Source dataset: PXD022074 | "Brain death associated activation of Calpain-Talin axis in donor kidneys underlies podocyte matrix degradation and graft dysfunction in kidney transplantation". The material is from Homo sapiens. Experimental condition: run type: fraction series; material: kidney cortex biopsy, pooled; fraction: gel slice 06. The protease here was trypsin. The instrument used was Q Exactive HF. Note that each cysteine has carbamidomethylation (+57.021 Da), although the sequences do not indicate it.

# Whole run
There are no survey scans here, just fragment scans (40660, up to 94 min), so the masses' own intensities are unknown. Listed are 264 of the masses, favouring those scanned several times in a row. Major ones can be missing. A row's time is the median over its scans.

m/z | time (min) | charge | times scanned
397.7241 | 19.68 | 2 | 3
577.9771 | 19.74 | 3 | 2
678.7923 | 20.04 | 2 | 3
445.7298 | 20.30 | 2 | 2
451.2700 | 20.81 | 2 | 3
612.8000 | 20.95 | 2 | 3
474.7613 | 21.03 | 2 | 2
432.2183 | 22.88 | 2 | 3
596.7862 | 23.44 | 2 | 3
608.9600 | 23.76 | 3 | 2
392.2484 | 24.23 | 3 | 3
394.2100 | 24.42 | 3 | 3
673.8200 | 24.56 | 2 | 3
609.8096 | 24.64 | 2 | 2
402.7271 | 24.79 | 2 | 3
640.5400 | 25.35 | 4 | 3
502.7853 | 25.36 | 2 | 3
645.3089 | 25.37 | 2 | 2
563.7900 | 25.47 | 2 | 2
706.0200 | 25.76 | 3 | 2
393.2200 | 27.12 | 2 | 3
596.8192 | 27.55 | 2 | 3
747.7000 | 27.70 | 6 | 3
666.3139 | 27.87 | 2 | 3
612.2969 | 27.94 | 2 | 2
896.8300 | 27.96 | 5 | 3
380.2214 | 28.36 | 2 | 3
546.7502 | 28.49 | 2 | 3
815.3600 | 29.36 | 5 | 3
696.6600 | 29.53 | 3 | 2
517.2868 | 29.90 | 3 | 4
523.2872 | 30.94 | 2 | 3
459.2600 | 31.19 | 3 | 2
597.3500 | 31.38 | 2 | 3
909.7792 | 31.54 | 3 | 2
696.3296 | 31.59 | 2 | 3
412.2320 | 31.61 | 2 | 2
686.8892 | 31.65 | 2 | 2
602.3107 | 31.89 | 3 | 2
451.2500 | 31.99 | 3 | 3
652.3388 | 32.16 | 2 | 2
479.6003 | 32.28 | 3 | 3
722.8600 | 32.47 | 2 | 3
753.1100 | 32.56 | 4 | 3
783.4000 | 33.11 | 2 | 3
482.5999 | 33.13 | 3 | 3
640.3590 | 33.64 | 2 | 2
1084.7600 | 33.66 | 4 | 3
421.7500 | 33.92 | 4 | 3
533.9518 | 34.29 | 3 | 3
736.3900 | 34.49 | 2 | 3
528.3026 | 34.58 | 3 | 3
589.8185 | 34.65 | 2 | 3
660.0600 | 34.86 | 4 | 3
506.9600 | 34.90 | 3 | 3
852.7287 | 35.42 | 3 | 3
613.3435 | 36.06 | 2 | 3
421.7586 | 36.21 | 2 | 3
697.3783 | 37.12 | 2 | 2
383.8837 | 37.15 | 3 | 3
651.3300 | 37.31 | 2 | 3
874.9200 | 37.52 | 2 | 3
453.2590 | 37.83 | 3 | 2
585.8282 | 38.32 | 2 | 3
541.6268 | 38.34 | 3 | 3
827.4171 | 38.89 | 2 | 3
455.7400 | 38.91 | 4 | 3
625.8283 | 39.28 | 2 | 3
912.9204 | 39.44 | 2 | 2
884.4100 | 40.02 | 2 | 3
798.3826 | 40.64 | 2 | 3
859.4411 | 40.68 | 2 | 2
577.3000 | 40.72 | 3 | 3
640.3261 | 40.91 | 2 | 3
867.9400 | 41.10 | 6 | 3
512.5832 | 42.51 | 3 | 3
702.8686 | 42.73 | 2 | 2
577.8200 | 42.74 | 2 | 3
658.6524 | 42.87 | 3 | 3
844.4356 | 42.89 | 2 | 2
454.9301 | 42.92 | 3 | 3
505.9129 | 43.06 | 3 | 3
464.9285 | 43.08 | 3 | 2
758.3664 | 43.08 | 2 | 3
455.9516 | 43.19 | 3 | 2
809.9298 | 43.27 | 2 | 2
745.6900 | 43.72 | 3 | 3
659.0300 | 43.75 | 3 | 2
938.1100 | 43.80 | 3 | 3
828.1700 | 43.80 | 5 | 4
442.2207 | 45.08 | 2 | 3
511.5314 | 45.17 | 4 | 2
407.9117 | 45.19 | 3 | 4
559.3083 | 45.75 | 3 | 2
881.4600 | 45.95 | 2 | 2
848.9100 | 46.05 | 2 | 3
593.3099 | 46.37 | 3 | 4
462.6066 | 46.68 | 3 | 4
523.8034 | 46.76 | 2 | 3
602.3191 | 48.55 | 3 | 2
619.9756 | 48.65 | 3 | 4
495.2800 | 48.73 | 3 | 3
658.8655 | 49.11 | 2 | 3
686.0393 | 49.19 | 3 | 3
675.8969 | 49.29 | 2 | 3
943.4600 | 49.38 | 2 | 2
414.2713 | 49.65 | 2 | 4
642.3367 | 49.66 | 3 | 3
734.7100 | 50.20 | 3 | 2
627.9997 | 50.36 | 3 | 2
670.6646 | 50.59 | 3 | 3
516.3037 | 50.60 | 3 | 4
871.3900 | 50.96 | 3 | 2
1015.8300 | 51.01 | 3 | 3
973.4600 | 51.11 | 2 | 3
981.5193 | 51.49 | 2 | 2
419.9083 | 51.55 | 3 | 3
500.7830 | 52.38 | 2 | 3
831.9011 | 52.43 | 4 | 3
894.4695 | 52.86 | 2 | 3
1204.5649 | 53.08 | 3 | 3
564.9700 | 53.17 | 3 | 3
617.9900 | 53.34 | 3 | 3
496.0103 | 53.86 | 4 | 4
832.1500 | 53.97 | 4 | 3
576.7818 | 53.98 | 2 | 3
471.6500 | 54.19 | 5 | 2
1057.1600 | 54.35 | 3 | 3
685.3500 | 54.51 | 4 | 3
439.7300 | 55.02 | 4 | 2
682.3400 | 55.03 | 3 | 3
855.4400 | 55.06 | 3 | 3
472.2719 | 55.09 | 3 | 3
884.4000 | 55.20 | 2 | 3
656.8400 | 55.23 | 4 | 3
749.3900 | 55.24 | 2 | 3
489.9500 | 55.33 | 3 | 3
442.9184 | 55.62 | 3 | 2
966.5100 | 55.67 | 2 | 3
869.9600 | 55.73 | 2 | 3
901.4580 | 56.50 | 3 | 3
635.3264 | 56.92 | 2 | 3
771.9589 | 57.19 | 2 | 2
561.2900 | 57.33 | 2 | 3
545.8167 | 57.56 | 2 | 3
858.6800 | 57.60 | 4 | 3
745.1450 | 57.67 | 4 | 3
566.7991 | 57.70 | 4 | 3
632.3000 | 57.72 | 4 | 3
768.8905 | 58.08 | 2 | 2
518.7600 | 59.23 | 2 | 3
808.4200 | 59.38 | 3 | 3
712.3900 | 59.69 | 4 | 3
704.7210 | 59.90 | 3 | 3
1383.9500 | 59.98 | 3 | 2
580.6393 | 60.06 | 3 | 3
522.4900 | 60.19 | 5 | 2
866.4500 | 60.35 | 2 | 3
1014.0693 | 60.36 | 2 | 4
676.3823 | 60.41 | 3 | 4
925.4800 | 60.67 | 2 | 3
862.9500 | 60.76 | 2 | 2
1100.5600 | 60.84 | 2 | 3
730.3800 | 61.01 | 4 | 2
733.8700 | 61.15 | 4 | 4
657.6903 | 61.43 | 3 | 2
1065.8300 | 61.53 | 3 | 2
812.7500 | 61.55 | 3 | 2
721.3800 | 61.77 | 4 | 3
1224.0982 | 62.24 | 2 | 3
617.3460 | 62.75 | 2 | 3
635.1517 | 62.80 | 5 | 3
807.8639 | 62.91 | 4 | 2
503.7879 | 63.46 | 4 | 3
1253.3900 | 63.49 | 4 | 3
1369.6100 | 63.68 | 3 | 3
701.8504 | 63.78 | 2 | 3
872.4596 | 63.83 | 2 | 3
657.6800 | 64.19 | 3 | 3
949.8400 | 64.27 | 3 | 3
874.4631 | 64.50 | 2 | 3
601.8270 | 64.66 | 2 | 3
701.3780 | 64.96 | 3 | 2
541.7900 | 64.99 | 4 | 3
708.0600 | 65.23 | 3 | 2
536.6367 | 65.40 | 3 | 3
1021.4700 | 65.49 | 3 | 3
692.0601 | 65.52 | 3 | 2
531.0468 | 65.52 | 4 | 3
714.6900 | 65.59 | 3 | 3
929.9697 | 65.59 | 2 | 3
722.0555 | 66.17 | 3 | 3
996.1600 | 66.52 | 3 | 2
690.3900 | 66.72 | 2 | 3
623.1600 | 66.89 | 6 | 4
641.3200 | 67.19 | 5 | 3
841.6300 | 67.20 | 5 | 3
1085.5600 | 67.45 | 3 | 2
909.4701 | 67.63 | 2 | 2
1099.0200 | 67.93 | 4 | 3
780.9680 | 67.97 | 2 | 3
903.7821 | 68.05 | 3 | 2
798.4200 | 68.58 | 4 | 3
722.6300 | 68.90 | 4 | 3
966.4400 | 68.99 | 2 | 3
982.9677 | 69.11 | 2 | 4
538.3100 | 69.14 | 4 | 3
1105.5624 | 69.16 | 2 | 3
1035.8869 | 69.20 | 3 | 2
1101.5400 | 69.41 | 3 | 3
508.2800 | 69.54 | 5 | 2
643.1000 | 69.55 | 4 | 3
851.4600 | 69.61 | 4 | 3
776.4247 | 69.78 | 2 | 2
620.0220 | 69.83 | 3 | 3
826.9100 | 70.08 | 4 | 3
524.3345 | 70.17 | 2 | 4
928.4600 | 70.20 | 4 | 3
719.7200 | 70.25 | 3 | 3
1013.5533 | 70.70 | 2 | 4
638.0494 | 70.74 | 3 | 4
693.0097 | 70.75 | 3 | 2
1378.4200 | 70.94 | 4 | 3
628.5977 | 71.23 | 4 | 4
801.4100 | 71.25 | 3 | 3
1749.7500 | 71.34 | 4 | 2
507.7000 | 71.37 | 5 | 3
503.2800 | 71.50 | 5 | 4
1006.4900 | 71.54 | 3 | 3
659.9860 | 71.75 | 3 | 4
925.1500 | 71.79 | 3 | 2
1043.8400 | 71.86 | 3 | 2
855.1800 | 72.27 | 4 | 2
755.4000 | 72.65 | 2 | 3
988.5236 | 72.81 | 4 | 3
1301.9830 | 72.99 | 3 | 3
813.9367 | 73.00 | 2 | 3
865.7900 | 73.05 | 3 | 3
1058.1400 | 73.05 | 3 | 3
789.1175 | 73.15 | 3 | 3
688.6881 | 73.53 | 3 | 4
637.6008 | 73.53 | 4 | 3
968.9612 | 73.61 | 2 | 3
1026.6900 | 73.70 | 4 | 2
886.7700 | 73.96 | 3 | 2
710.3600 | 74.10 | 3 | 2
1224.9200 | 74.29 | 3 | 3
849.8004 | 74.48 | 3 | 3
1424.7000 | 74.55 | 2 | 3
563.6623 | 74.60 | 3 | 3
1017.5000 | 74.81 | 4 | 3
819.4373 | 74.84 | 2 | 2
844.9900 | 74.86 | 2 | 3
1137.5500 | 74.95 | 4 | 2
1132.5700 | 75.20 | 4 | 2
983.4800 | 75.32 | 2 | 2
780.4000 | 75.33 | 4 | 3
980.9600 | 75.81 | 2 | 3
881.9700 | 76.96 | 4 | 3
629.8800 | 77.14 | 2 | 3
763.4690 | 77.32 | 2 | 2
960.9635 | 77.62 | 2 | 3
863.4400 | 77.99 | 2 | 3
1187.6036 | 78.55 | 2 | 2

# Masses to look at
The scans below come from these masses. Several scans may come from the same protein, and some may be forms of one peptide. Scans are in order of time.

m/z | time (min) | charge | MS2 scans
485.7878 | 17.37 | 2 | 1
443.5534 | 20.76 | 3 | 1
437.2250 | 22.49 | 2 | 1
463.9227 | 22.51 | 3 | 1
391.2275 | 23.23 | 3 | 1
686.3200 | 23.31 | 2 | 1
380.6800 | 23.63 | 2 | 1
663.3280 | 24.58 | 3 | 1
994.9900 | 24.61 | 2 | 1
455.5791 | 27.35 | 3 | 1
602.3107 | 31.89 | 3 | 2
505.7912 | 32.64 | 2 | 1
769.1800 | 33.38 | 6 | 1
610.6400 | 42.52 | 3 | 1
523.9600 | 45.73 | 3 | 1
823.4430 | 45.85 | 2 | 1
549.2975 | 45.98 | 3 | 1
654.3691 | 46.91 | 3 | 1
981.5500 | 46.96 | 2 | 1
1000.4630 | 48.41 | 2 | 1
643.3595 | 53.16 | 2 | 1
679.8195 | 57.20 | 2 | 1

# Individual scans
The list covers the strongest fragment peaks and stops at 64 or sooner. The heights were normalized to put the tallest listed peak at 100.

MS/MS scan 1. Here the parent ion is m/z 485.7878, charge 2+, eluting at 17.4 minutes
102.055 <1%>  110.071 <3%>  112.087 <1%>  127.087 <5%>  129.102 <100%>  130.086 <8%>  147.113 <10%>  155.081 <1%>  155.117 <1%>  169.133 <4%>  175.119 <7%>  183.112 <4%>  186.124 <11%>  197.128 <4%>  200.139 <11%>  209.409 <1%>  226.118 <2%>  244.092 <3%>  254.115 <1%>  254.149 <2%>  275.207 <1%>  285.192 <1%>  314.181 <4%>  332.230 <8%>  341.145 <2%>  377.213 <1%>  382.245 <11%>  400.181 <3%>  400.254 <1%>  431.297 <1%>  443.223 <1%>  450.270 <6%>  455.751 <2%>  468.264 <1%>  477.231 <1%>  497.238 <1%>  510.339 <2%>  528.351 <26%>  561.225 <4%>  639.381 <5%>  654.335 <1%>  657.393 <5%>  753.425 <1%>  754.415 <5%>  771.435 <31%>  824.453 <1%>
Proposed sequence: AKNEPVGKK
Confidence in the match: high, 99%
Protein: Scaffold attachment factor B1 (SAFB, Q15424)
Fragment annotation:
mz,ion
129.102,y1-H2O
771.435,y7
528.351,y5
200.139,b2
382.245,PVGK internal
186.124,GK internal
147.113,y1
130.086,y1-NH3
332.230,y3
450.270,y8++
639.381,y6-H2O
657.393,y6
754.415,y7-NH3
314.181,b3
183.112,b2-NH3
197.128,PV internal
169.133,PV-CO internal
244.092,NE internal
341.145,NEP internal
254.149,PVG internal
753.425,y7-H2O
431.297,y4
275.207,y2
443.223,b4
377.213,y7-H2O++
285.192,VGK internal
824.453,b8
102.055,imm(E)

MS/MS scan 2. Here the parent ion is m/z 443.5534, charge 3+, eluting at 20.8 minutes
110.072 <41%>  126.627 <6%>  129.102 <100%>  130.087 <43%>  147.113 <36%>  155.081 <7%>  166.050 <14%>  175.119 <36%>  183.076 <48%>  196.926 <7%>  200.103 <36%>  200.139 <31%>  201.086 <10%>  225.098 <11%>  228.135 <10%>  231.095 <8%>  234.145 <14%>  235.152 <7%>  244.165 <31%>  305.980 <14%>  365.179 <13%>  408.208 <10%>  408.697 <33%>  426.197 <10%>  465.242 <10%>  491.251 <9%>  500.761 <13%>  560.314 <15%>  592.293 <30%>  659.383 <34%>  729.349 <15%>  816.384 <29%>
Proposed sequence: AQEALSHTEQSK
Confidence in the match: high, 99%
Protein: Huntingtin-interacting protein 1-related protein (HIP1R, O75146)
Fragment annotation:
mz,ion
129.102,y1-H2O
183.076,b2-NH3
130.087,y1-NH3
110.072,imm(H)
200.103,b2
147.113,y1
408.697,y7++
592.293,y5
816.384,y7
729.349,y6
234.145,y2
365.179,y6++
500.761,y9++
225.098,SH internal
201.086,EA internal
465.242,y8++
491.251,y4

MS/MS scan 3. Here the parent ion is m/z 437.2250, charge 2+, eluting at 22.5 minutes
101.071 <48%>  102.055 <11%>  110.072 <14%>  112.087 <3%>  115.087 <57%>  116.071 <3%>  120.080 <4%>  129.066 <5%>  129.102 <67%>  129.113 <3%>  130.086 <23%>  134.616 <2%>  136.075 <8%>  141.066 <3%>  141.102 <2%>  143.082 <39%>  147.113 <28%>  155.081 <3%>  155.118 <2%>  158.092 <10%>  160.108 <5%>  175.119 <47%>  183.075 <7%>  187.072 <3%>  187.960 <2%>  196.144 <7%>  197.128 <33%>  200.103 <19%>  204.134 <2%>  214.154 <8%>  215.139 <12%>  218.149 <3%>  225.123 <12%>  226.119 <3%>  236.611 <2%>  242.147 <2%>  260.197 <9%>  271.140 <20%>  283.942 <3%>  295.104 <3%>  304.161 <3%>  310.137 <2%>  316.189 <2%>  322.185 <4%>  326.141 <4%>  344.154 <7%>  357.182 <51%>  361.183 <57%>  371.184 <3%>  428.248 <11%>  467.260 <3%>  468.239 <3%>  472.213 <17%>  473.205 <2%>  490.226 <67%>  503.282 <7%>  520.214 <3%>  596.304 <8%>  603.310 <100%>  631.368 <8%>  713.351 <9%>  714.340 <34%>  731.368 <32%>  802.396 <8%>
Proposed sequence: AAQLEGER
Confidence in the match: high, 99%
Protein: Huntingtin-interacting protein 1-related protein (HIP1R, O75146)
Fragment annotation:
mz,ion
603.310,y5
490.226,y4
115.087,a2
361.183,y3
357.182,y6-H2O++
101.071,imm(Q)
175.119,y1
143.082,b2
714.340,y6-NH3
731.368,y6
271.140,b3
200.103,AQ internal
472.213,y4-H2O
102.055,imm(E)
158.092,y1-NH3
713.351,y6-H2O
344.154,y3-NH3
112.087,imm(R-NH3)
187.072,EG internal
304.161,y2
129.113,imm(R)
236.611,y4-H2O++

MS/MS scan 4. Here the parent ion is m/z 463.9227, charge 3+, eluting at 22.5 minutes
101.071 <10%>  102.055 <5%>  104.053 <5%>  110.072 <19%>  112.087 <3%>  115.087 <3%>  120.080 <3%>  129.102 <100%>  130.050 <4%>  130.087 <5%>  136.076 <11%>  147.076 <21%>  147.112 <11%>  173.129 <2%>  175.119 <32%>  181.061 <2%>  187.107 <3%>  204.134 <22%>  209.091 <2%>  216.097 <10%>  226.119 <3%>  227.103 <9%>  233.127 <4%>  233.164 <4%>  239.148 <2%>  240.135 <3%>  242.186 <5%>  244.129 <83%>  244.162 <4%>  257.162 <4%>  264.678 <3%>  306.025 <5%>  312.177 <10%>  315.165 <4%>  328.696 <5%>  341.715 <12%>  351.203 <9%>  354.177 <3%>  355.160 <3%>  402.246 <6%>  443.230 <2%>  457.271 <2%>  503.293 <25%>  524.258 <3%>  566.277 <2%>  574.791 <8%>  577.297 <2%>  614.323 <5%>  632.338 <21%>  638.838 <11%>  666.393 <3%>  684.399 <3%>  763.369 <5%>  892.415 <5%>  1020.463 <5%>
Proposed sequence: LKKQEMETQVR
Confidence in the match: high, 99%
Protein: Huntingtin-interacting protein 1-related protein (HIP1R, O75146)
Fragment annotation:
mz,ion
175.119,y1
503.293,y4
632.338,y5
638.838,y10++
101.071,imm(Q)
574.791,y9++
402.246,y3
614.323,y5-H2O
763.369,y6
1020.463,y8
102.055,imm(E)
892.415,y7
104.053,imm(M)
242.186,b2
257.162,y2-NH3
112.087,imm(R-NH3)
566.277,y9-NH3++

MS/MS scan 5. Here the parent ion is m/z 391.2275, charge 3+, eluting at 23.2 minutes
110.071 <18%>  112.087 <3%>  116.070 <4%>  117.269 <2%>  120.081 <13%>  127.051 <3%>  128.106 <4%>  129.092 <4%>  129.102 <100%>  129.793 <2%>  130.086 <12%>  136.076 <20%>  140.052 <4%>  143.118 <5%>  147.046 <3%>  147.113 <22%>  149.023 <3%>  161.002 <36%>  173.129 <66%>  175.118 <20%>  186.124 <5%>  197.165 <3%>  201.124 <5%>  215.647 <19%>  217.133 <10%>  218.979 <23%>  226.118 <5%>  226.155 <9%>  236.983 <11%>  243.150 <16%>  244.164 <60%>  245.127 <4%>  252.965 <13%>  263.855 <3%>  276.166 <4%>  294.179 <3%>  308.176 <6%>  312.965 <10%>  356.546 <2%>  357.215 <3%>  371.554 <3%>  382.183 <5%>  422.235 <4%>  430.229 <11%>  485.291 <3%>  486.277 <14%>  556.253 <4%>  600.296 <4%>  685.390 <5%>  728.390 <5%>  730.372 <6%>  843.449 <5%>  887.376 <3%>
Proposed sequence: SIKLDGKGEPK
Confidence in the match: high, 99%
Protein: Ras GTPase-activating-like protein IQGAP2 (IQGAP2, Q13576)
Fragment annotation:
mz,ion
129.102,y1-H2O
173.129,a2
244.164,y2
147.113,y1
486.277,y9++
130.086,y1-NH3
430.229,y4
226.155,y2-H2O
308.176,y6++
730.372,y7
201.124,b2
843.449,y8
422.235,y8++
357.215,KLD internal

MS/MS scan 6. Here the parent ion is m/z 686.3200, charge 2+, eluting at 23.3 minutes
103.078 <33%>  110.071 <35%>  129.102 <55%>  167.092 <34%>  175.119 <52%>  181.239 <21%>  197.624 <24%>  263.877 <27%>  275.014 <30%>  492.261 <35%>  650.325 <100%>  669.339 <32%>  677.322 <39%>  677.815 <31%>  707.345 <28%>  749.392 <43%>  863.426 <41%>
Proposed sequence: unassigned

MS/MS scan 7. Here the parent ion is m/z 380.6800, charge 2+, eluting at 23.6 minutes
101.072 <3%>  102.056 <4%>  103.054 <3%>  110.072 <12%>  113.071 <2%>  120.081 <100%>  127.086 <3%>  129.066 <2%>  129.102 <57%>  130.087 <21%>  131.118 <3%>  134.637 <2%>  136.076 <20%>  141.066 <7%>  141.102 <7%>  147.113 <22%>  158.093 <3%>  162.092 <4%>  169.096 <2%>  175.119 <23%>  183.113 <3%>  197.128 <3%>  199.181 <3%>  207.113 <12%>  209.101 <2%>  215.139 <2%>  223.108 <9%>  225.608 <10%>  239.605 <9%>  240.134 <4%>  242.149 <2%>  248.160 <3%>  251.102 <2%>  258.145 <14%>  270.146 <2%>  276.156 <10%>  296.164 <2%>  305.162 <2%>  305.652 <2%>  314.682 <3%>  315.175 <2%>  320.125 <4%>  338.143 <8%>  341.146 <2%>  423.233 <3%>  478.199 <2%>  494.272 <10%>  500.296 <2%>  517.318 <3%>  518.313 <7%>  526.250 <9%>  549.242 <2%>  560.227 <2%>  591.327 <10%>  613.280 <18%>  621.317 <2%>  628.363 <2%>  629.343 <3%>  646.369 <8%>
Proposed sequence: no reliable match

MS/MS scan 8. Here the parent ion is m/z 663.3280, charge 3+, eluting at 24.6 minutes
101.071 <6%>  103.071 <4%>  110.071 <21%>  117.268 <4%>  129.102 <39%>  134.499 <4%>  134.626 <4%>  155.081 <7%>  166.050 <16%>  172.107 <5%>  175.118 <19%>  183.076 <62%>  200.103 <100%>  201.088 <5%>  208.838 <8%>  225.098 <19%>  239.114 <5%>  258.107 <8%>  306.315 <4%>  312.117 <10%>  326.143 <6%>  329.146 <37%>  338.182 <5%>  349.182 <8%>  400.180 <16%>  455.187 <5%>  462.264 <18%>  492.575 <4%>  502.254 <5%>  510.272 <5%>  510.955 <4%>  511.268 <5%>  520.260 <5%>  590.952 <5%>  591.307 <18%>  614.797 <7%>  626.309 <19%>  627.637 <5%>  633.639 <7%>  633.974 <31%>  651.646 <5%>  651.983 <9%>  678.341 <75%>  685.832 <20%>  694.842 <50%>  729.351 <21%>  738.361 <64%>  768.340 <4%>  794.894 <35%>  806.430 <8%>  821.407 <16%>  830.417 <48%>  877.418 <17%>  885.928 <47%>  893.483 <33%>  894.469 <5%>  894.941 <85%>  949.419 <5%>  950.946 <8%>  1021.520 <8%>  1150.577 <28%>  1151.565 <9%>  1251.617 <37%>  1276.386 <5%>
Against scan 2, this peptide measures about 659.32 Da heavier. Recurring here: scan 2's b2. Shifted by that mass, divided by the ion's charge: scan 2's y1 to 806.430 (y7 here), y2 to 893.483 (y8 here), y4 to 1150.577 (y10 here), y5 to 1251.617 (y11 here), y6++ to 694.842 (y12++ here).
Proposed sequence: AQEALSHTEQSKSELSSR
Confidence in the match: high, 99%
Protein: Huntingtin-interacting protein 1-related protein (HIP1R, O75146)
Fragment annotation:
mz,ion
200.103,b2
894.941,y16++
678.341,y6
738.361,y13++
183.076,b2-NH3
694.842,y12++
830.417,y15++
885.928,y16-H2O++
1251.617,y11
329.146,b3
794.894,y14++
893.483,y8
1150.577,y10
110.071,imm(H)
729.351,y13-H2O++
685.832,y12-H2O++
225.098,SH internal
175.118,y1
626.309,y11++
462.264,y4
591.307,y5
821.407,y15-H2O++
400.180,b4
312.117,b3-NH3
349.182,y3
806.430,y7
1021.520,y9
258.107,QE internal
101.071,imm(Q)
326.143,SHT internal
172.107,a2
201.088,EA internal
239.114,HT internal
949.419,b9-H2O
511.268,y9++
455.187,SHTE internal
502.254,y9-H2O++
338.182,LSH internal

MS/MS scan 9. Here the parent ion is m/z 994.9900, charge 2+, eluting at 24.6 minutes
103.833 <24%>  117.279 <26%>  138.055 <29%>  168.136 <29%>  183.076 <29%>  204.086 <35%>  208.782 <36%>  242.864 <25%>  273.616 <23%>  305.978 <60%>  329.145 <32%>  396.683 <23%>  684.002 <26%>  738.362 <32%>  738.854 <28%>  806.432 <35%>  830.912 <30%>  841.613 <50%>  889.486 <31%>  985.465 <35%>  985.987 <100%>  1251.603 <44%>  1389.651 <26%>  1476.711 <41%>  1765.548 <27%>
Proposed sequence: AQEALSHTEQ[Deamidated]SKSELSSR
Confidence in the match: very low, 35%
Next best: AQEALSHTEQSKSELSSR picked at isotope +1 [very low, 25%]
Protein: Huntingtin-interacting protein 1-related protein (HIP1R, O75146), if the peptide is right
Fragment annotation (best match):
mz,ion
985.987,prec-H2O++
1476.711,y13
806.432,y7
329.145,b3
830.912,y15++
183.076,b2-NH3
738.854,y13++
1389.651,y12

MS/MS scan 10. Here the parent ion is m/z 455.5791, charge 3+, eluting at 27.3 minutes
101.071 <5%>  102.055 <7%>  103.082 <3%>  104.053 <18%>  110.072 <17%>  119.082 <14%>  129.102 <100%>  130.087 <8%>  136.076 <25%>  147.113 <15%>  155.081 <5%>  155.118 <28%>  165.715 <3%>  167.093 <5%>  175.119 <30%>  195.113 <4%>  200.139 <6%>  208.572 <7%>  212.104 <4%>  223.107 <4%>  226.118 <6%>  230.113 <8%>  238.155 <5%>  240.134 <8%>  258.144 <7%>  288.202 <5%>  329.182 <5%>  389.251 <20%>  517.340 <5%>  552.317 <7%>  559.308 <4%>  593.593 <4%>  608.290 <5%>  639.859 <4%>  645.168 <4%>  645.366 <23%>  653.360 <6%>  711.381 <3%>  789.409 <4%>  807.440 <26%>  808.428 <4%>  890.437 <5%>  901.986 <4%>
Proposed sequence: TQAKEPGTYTLR
Confidence in the match: high, 99%
Protein: Trafficking protein particle complex subunit 10 (TRAPPC10, P48553)
Fragment annotation:
mz,ion
175.119,y1
807.440,y7
136.076,imm(Y)
389.251,y3
230.113,b2
102.055,imm(E)
552.317,y4
653.360,y5
288.202,y2
101.071,imm(Q)
329.182,AKE internal
212.104,b2-H2O
559.308,y10-H2O++

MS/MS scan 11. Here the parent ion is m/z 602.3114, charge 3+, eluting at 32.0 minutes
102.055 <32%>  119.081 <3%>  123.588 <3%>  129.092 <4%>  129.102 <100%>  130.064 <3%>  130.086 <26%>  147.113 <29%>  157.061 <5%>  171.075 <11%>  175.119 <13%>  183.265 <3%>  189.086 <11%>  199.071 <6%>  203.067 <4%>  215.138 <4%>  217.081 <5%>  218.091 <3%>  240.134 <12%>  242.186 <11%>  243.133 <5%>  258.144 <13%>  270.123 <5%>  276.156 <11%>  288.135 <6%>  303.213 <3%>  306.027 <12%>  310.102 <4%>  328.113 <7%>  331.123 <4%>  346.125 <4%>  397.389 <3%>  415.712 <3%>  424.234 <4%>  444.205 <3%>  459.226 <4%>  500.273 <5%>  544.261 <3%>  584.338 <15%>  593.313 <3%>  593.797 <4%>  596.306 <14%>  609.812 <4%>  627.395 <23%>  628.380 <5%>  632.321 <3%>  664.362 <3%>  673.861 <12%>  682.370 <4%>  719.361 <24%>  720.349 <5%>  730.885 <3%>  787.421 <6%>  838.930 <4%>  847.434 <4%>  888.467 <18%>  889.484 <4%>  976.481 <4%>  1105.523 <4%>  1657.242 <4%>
Proposed sequence: ESELKLEEKSDQLEK
Confidence in the match: high, 99%
Protein: Huntingtin-interacting protein 1-related protein (HIP1R, O75146)
Fragment annotation:
mz,ion
129.102,y1-H2O
102.055,a1
147.113,y1
130.086,y1-NH3
719.361,y6
596.306,prec-H2O+++
258.144,y2-H2O
673.861,y11++
242.186,LK internal
189.086,a2
276.156,y2
328.113,b3-H2O
199.071,b2-H2O
217.081,b2
243.133,EL internal
500.273,y4-NH3
331.123,SDQ internal
424.234,y7++
346.125,b3
976.481,y8
609.812,y10++
682.370,b6-H2O
1105.523,y9
215.138,EL-CO internal
203.067,SD internal
632.321,y5
544.261,y9-H2O++
415.712,y7-NH3++
444.205,SDQL internal

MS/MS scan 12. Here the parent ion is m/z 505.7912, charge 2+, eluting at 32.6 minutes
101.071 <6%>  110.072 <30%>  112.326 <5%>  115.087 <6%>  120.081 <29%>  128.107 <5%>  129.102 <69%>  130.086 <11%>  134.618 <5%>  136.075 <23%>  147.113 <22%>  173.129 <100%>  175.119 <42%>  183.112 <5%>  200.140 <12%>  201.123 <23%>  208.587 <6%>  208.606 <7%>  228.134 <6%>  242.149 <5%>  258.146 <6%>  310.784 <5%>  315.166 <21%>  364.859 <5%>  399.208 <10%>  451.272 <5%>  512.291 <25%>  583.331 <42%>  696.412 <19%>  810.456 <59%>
Proposed sequence: SINLALSHR
Confidence in the match: high, 99%
Protein: Kynurenine 3-monooxygenase (KMO, O15229)
Fragment annotation:
mz,ion
173.129,a2
810.456,y7
175.119,y1
583.331,y5
110.072,imm(H)
512.291,y4
201.123,b2
315.166,b3
696.412,y6
200.140,IN-CO internal
399.208,y3
228.134,IN internal
183.112,b2-H2O

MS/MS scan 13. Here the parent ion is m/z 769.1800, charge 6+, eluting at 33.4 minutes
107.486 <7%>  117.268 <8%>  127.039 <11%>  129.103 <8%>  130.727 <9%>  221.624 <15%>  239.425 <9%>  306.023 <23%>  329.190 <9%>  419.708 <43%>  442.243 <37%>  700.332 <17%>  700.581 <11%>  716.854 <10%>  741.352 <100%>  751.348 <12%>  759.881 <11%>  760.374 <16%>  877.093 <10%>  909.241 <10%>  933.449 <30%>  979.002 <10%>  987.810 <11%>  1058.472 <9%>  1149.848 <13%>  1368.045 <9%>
Proposed sequence: no peptide assigned

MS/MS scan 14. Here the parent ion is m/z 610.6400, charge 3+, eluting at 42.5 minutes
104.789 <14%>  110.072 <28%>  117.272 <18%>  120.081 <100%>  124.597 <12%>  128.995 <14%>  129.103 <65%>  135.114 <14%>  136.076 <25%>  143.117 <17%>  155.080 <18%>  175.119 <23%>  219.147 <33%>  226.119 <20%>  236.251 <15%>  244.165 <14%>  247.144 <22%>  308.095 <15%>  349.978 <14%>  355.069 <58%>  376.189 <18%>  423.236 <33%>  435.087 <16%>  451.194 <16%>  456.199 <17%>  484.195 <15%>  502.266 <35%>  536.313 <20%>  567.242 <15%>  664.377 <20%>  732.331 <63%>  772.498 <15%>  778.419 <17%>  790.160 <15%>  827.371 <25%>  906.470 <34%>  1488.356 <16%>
Proposed sequence: CSHVTLEPGANQITFR
Confidence in the match: high, 99%
Protein: Trafficking protein particle complex subunit 10 (TRAPPC10, P48553)
Fragment annotation:
mz,ion
120.081,imm(F)
502.266,y9++
906.470,y8
423.236,y3
110.072,imm(H)
827.371,b7
175.119,y1
664.377,y5
226.119,PGA internal
536.313,y4
778.419,y6
456.199,a4
484.195,b4
567.242,b5-H2O

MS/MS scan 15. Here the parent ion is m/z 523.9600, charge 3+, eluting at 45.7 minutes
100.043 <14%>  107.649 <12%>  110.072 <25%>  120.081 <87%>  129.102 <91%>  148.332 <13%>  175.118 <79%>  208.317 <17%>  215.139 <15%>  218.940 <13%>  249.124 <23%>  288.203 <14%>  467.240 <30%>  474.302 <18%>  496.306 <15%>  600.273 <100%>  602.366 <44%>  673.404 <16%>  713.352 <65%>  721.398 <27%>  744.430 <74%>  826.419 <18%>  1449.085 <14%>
Proposed sequence: QREADLLAAQSLVR
Confidence in the match: high, 99%
Protein: Huntingtin-interacting protein 1-related protein (HIP1R, O75146)
Fragment annotation:
mz,ion
600.273,b5
175.118,y1
744.430,y7
713.352,b6
602.366,y5
467.240,b4-H2O
721.398,y13++
474.302,y4
673.404,y6

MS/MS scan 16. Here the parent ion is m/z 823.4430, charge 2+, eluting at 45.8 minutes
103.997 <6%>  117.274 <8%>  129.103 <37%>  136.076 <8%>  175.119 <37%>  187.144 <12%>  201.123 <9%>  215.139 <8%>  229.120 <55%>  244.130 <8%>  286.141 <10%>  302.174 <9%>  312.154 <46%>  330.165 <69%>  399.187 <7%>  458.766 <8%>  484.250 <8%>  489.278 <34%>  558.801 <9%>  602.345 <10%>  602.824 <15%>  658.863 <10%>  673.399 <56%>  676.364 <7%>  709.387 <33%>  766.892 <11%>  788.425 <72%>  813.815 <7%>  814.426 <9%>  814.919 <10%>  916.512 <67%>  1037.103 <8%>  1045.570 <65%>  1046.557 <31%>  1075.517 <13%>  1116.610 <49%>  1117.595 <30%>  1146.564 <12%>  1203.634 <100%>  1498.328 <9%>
Proposed sequence: LDTLSAEKDALSGAVR
Confidence in the match: high, 99%
Protein: Huntingtin-interacting protein 1-related protein (HIP1R, O75146)
Fragment annotation:
mz,ion
1203.634,y12
788.425,y8
330.165,b3
916.512,y9
1045.570,y10
673.399,y7
229.120,b2
1116.610,y11
312.154,b3-H2O
175.119,y1
489.278,y5
709.387,y14++
187.144,TL-CO internal
766.892,y15++
658.863,y13++
814.919,prec-NH3++
201.123,a2
558.801,y11++
814.426,prec-H2O++
302.174,a3
244.130,KD internal
215.139,TL internal
458.766,y9++

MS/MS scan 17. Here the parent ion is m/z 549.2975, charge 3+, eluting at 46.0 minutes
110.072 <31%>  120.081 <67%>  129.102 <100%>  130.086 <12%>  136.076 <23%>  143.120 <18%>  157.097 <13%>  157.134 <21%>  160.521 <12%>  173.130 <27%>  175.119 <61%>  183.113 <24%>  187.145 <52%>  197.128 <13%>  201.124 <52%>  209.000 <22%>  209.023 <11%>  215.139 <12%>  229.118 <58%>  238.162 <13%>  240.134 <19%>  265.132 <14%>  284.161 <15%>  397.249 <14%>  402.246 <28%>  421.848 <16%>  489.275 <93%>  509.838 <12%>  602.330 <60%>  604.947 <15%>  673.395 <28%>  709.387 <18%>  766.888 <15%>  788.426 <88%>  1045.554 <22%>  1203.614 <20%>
The same neutral mass as scan 16, in a different charge state and at about the same time. Shared peaks include scan 16's y1, y5, y7, y8, y10, y12, y14++ and y15++.
Proposed sequence: LDTLSAEKDALSGAVR
Confidence in the match: high, 99%
Protein: Huntingtin-interacting protein 1-related protein (HIP1R, O75146)
Fragment annotation:
mz,ion
489.275,y5
788.426,y8
175.119,y1
602.330,y12++
229.118,b2
187.145,TL-CO internal
201.124,a2
402.246,y4
673.395,y7
1045.554,y10
1203.614,y12
709.387,y14++
766.888,y15++
197.128,TL-H2O internal
215.139,TL internal

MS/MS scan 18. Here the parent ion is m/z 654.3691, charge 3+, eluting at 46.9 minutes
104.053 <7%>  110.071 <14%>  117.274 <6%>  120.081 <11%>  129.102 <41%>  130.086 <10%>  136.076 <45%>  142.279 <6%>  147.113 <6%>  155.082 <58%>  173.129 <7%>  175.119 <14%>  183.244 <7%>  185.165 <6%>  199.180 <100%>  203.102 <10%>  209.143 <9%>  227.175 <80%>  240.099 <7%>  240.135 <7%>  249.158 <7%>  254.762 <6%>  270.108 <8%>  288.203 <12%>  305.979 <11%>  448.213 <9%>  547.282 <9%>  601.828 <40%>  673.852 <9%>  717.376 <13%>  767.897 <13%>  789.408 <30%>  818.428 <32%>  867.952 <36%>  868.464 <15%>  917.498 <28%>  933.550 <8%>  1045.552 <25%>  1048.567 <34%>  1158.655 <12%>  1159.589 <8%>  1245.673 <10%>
Proposed sequence: LLVTTSTSLQKEIVESGR
Confidence in the match: high, 99%
Protein: Huntingtin-interacting protein 1-related protein (HIP1R, O75146)
Fragment annotation:
mz,ion
199.180,a2
227.175,b2
867.952,y16++
818.428,y15++
789.408,y7
917.498,y8
1045.552,y9
175.119,y1
767.897,y14++
717.376,y13++
1158.655,y10
1245.673,y11
203.102,TT internal
547.282,y5
448.213,y4

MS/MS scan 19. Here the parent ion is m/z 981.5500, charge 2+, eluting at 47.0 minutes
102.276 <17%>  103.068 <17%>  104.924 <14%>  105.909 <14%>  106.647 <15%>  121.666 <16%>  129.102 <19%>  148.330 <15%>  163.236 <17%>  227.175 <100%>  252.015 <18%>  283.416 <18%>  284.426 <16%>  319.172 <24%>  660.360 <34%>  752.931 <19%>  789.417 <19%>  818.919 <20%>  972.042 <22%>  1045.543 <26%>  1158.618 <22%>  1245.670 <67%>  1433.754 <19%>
Proposed sequence: LLVTTSTSLQKEIVESGR picked at isotope +1
Confidence in the match: fairly high, 90%
Protein: Huntingtin-interacting protein 1-related protein (HIP1R, O75146)
Fragment annotation:
mz,ion
227.175,b2
1245.670,y11
660.360,y6
1045.543,y9
319.172,y3
972.042,prec-H2O++
1433.754,y13
789.417,y7

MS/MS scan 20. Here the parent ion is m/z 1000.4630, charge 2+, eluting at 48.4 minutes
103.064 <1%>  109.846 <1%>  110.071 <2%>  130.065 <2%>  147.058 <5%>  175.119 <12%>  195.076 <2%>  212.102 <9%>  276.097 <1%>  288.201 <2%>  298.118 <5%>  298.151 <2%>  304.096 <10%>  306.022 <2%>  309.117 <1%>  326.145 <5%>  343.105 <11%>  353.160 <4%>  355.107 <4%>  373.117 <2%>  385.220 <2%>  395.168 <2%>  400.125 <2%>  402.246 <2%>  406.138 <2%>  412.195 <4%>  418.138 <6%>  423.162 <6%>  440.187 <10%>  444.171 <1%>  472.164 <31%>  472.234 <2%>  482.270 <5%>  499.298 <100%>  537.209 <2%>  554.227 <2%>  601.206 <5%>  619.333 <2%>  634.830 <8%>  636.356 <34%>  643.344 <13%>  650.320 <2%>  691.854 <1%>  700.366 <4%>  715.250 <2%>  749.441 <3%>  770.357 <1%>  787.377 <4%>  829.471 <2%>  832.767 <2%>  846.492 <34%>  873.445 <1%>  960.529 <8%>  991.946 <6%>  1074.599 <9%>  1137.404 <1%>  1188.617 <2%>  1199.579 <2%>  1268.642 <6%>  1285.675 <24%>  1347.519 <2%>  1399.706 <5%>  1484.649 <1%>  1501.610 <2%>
Proposed sequence: not identified

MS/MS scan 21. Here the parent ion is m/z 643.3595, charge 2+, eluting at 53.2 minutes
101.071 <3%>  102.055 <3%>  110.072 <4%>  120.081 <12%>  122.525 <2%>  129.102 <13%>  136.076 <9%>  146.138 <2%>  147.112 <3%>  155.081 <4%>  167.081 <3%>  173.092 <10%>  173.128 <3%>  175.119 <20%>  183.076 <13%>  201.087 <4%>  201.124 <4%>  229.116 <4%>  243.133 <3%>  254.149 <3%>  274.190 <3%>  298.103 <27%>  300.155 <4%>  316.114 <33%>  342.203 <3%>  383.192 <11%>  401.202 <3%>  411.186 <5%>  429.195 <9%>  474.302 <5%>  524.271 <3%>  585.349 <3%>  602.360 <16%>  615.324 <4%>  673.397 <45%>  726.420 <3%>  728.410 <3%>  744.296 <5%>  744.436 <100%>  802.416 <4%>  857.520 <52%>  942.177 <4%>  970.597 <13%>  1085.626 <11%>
Relative to scan 15, the neutral mass is about 284.15 Da lighter. Shared peaks include scan 15's y1, y4, y5, y6 and y7. Moved by the same mass: that scan's b5 to 316.114 (b3 here), b6 to 429.195 (b4 here).
Proposed sequence: EADLLAAQSLVR
Confidence in the match: high, 99%
Protein: Huntingtin-interacting protein 1-related protein (HIP1R, O75146)
Fragment annotation:
mz,ion
744.436,y7
857.520,y8
673.397,y6
316.114,b3
298.103,b3-H2O
175.119,y1
602.360,y5
970.597,y9
183.076,b2-H2O
1085.626,y10
173.092,a2
429.195,b4
411.186,b4-H2O
474.302,y4
201.124,SL internal
201.087,b2
229.116,DL internal
300.155,ADL internal
342.203,DLL internal
401.202,a4
524.271,b5-H2O
726.420,y7-H2O
274.190,y2
102.055,a1
173.128,SL-CO internal
101.071,imm(Q)

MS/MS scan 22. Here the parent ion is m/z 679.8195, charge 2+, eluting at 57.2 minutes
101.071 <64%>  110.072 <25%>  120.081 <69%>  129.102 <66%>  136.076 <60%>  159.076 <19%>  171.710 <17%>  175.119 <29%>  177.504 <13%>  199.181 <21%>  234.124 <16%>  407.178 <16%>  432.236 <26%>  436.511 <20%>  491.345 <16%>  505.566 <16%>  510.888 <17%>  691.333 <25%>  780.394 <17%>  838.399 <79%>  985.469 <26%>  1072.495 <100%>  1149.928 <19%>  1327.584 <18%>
Proposed sequence: TGQSFFCVWAR
Confidence in the match: high, 99%
Protein: N-acetyltransferase 8 (NAT8, Q9UHE5)
Fragment annotation:
mz,ion
1072.495,y8
838.399,y6
120.081,imm(F)
101.071,imm(Q)
175.119,y1
985.469,y7
432.236,y3
691.333,y5
159.076,b2

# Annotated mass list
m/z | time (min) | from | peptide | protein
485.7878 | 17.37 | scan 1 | AKNEPVGKK | SAFB
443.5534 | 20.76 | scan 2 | AQEALSHTEQSK | HIP1R
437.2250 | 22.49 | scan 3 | AAQLEGER | HIP1R
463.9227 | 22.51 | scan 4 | LKKQEMETQVR | HIP1R
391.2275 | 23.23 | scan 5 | SIKLDGKGEPK | IQGAP2
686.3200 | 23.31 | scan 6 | not assigned | -
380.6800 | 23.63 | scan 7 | not assigned | -
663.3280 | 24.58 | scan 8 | AQEALSHTEQSKSELSSR | HIP1R
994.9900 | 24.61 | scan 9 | AQEALSHTEQ[Deamidated]SKSELSSR (only a guess) | HIP1R, if the peptide is right
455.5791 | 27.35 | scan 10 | TQAKEPGTYTLR | TRAPPC10
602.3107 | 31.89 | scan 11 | ESELKLEEKSDQLEK | HIP1R
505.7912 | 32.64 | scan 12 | SINLALSHR | KMO
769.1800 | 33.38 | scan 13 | not assigned | -
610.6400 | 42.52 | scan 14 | CSHVTLEPGANQITFR | TRAPPC10
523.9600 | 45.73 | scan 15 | QREADLLAAQSLVR | HIP1R
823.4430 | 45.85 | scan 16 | LDTLSAEKDALSGAVR | HIP1R
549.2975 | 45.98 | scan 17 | LDTLSAEKDALSGAVR | HIP1R
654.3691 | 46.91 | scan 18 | LLVTTSTSLQKEIVESGR | HIP1R
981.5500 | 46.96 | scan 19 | LLVTTSTSLQKEIVESGR picked at isotope +1 | HIP1R
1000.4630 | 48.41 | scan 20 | not assigned | -
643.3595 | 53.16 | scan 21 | EADLLAAQSLVR | HIP1R
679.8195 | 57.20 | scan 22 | TGQSFFCVWAR | NAT8

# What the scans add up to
- Scans 2, 3, 4, 8, 11, 15, 16, 17, 18, 19 and 21: 9 peptides of Huntingtin-interacting protein 1-related protein (HIP1R, O75146). These scans cover residues 421-428, 502-516, 531-578, 836-853 and 976-986 of its 1068 residues. Scan 9 may belong here too.
- Scans 10 and 14: 2 peptides of Trafficking protein particle complex subunit 10 (TRAPPC10, P48553). These scans cover residues 729-756 of its 1259 residues.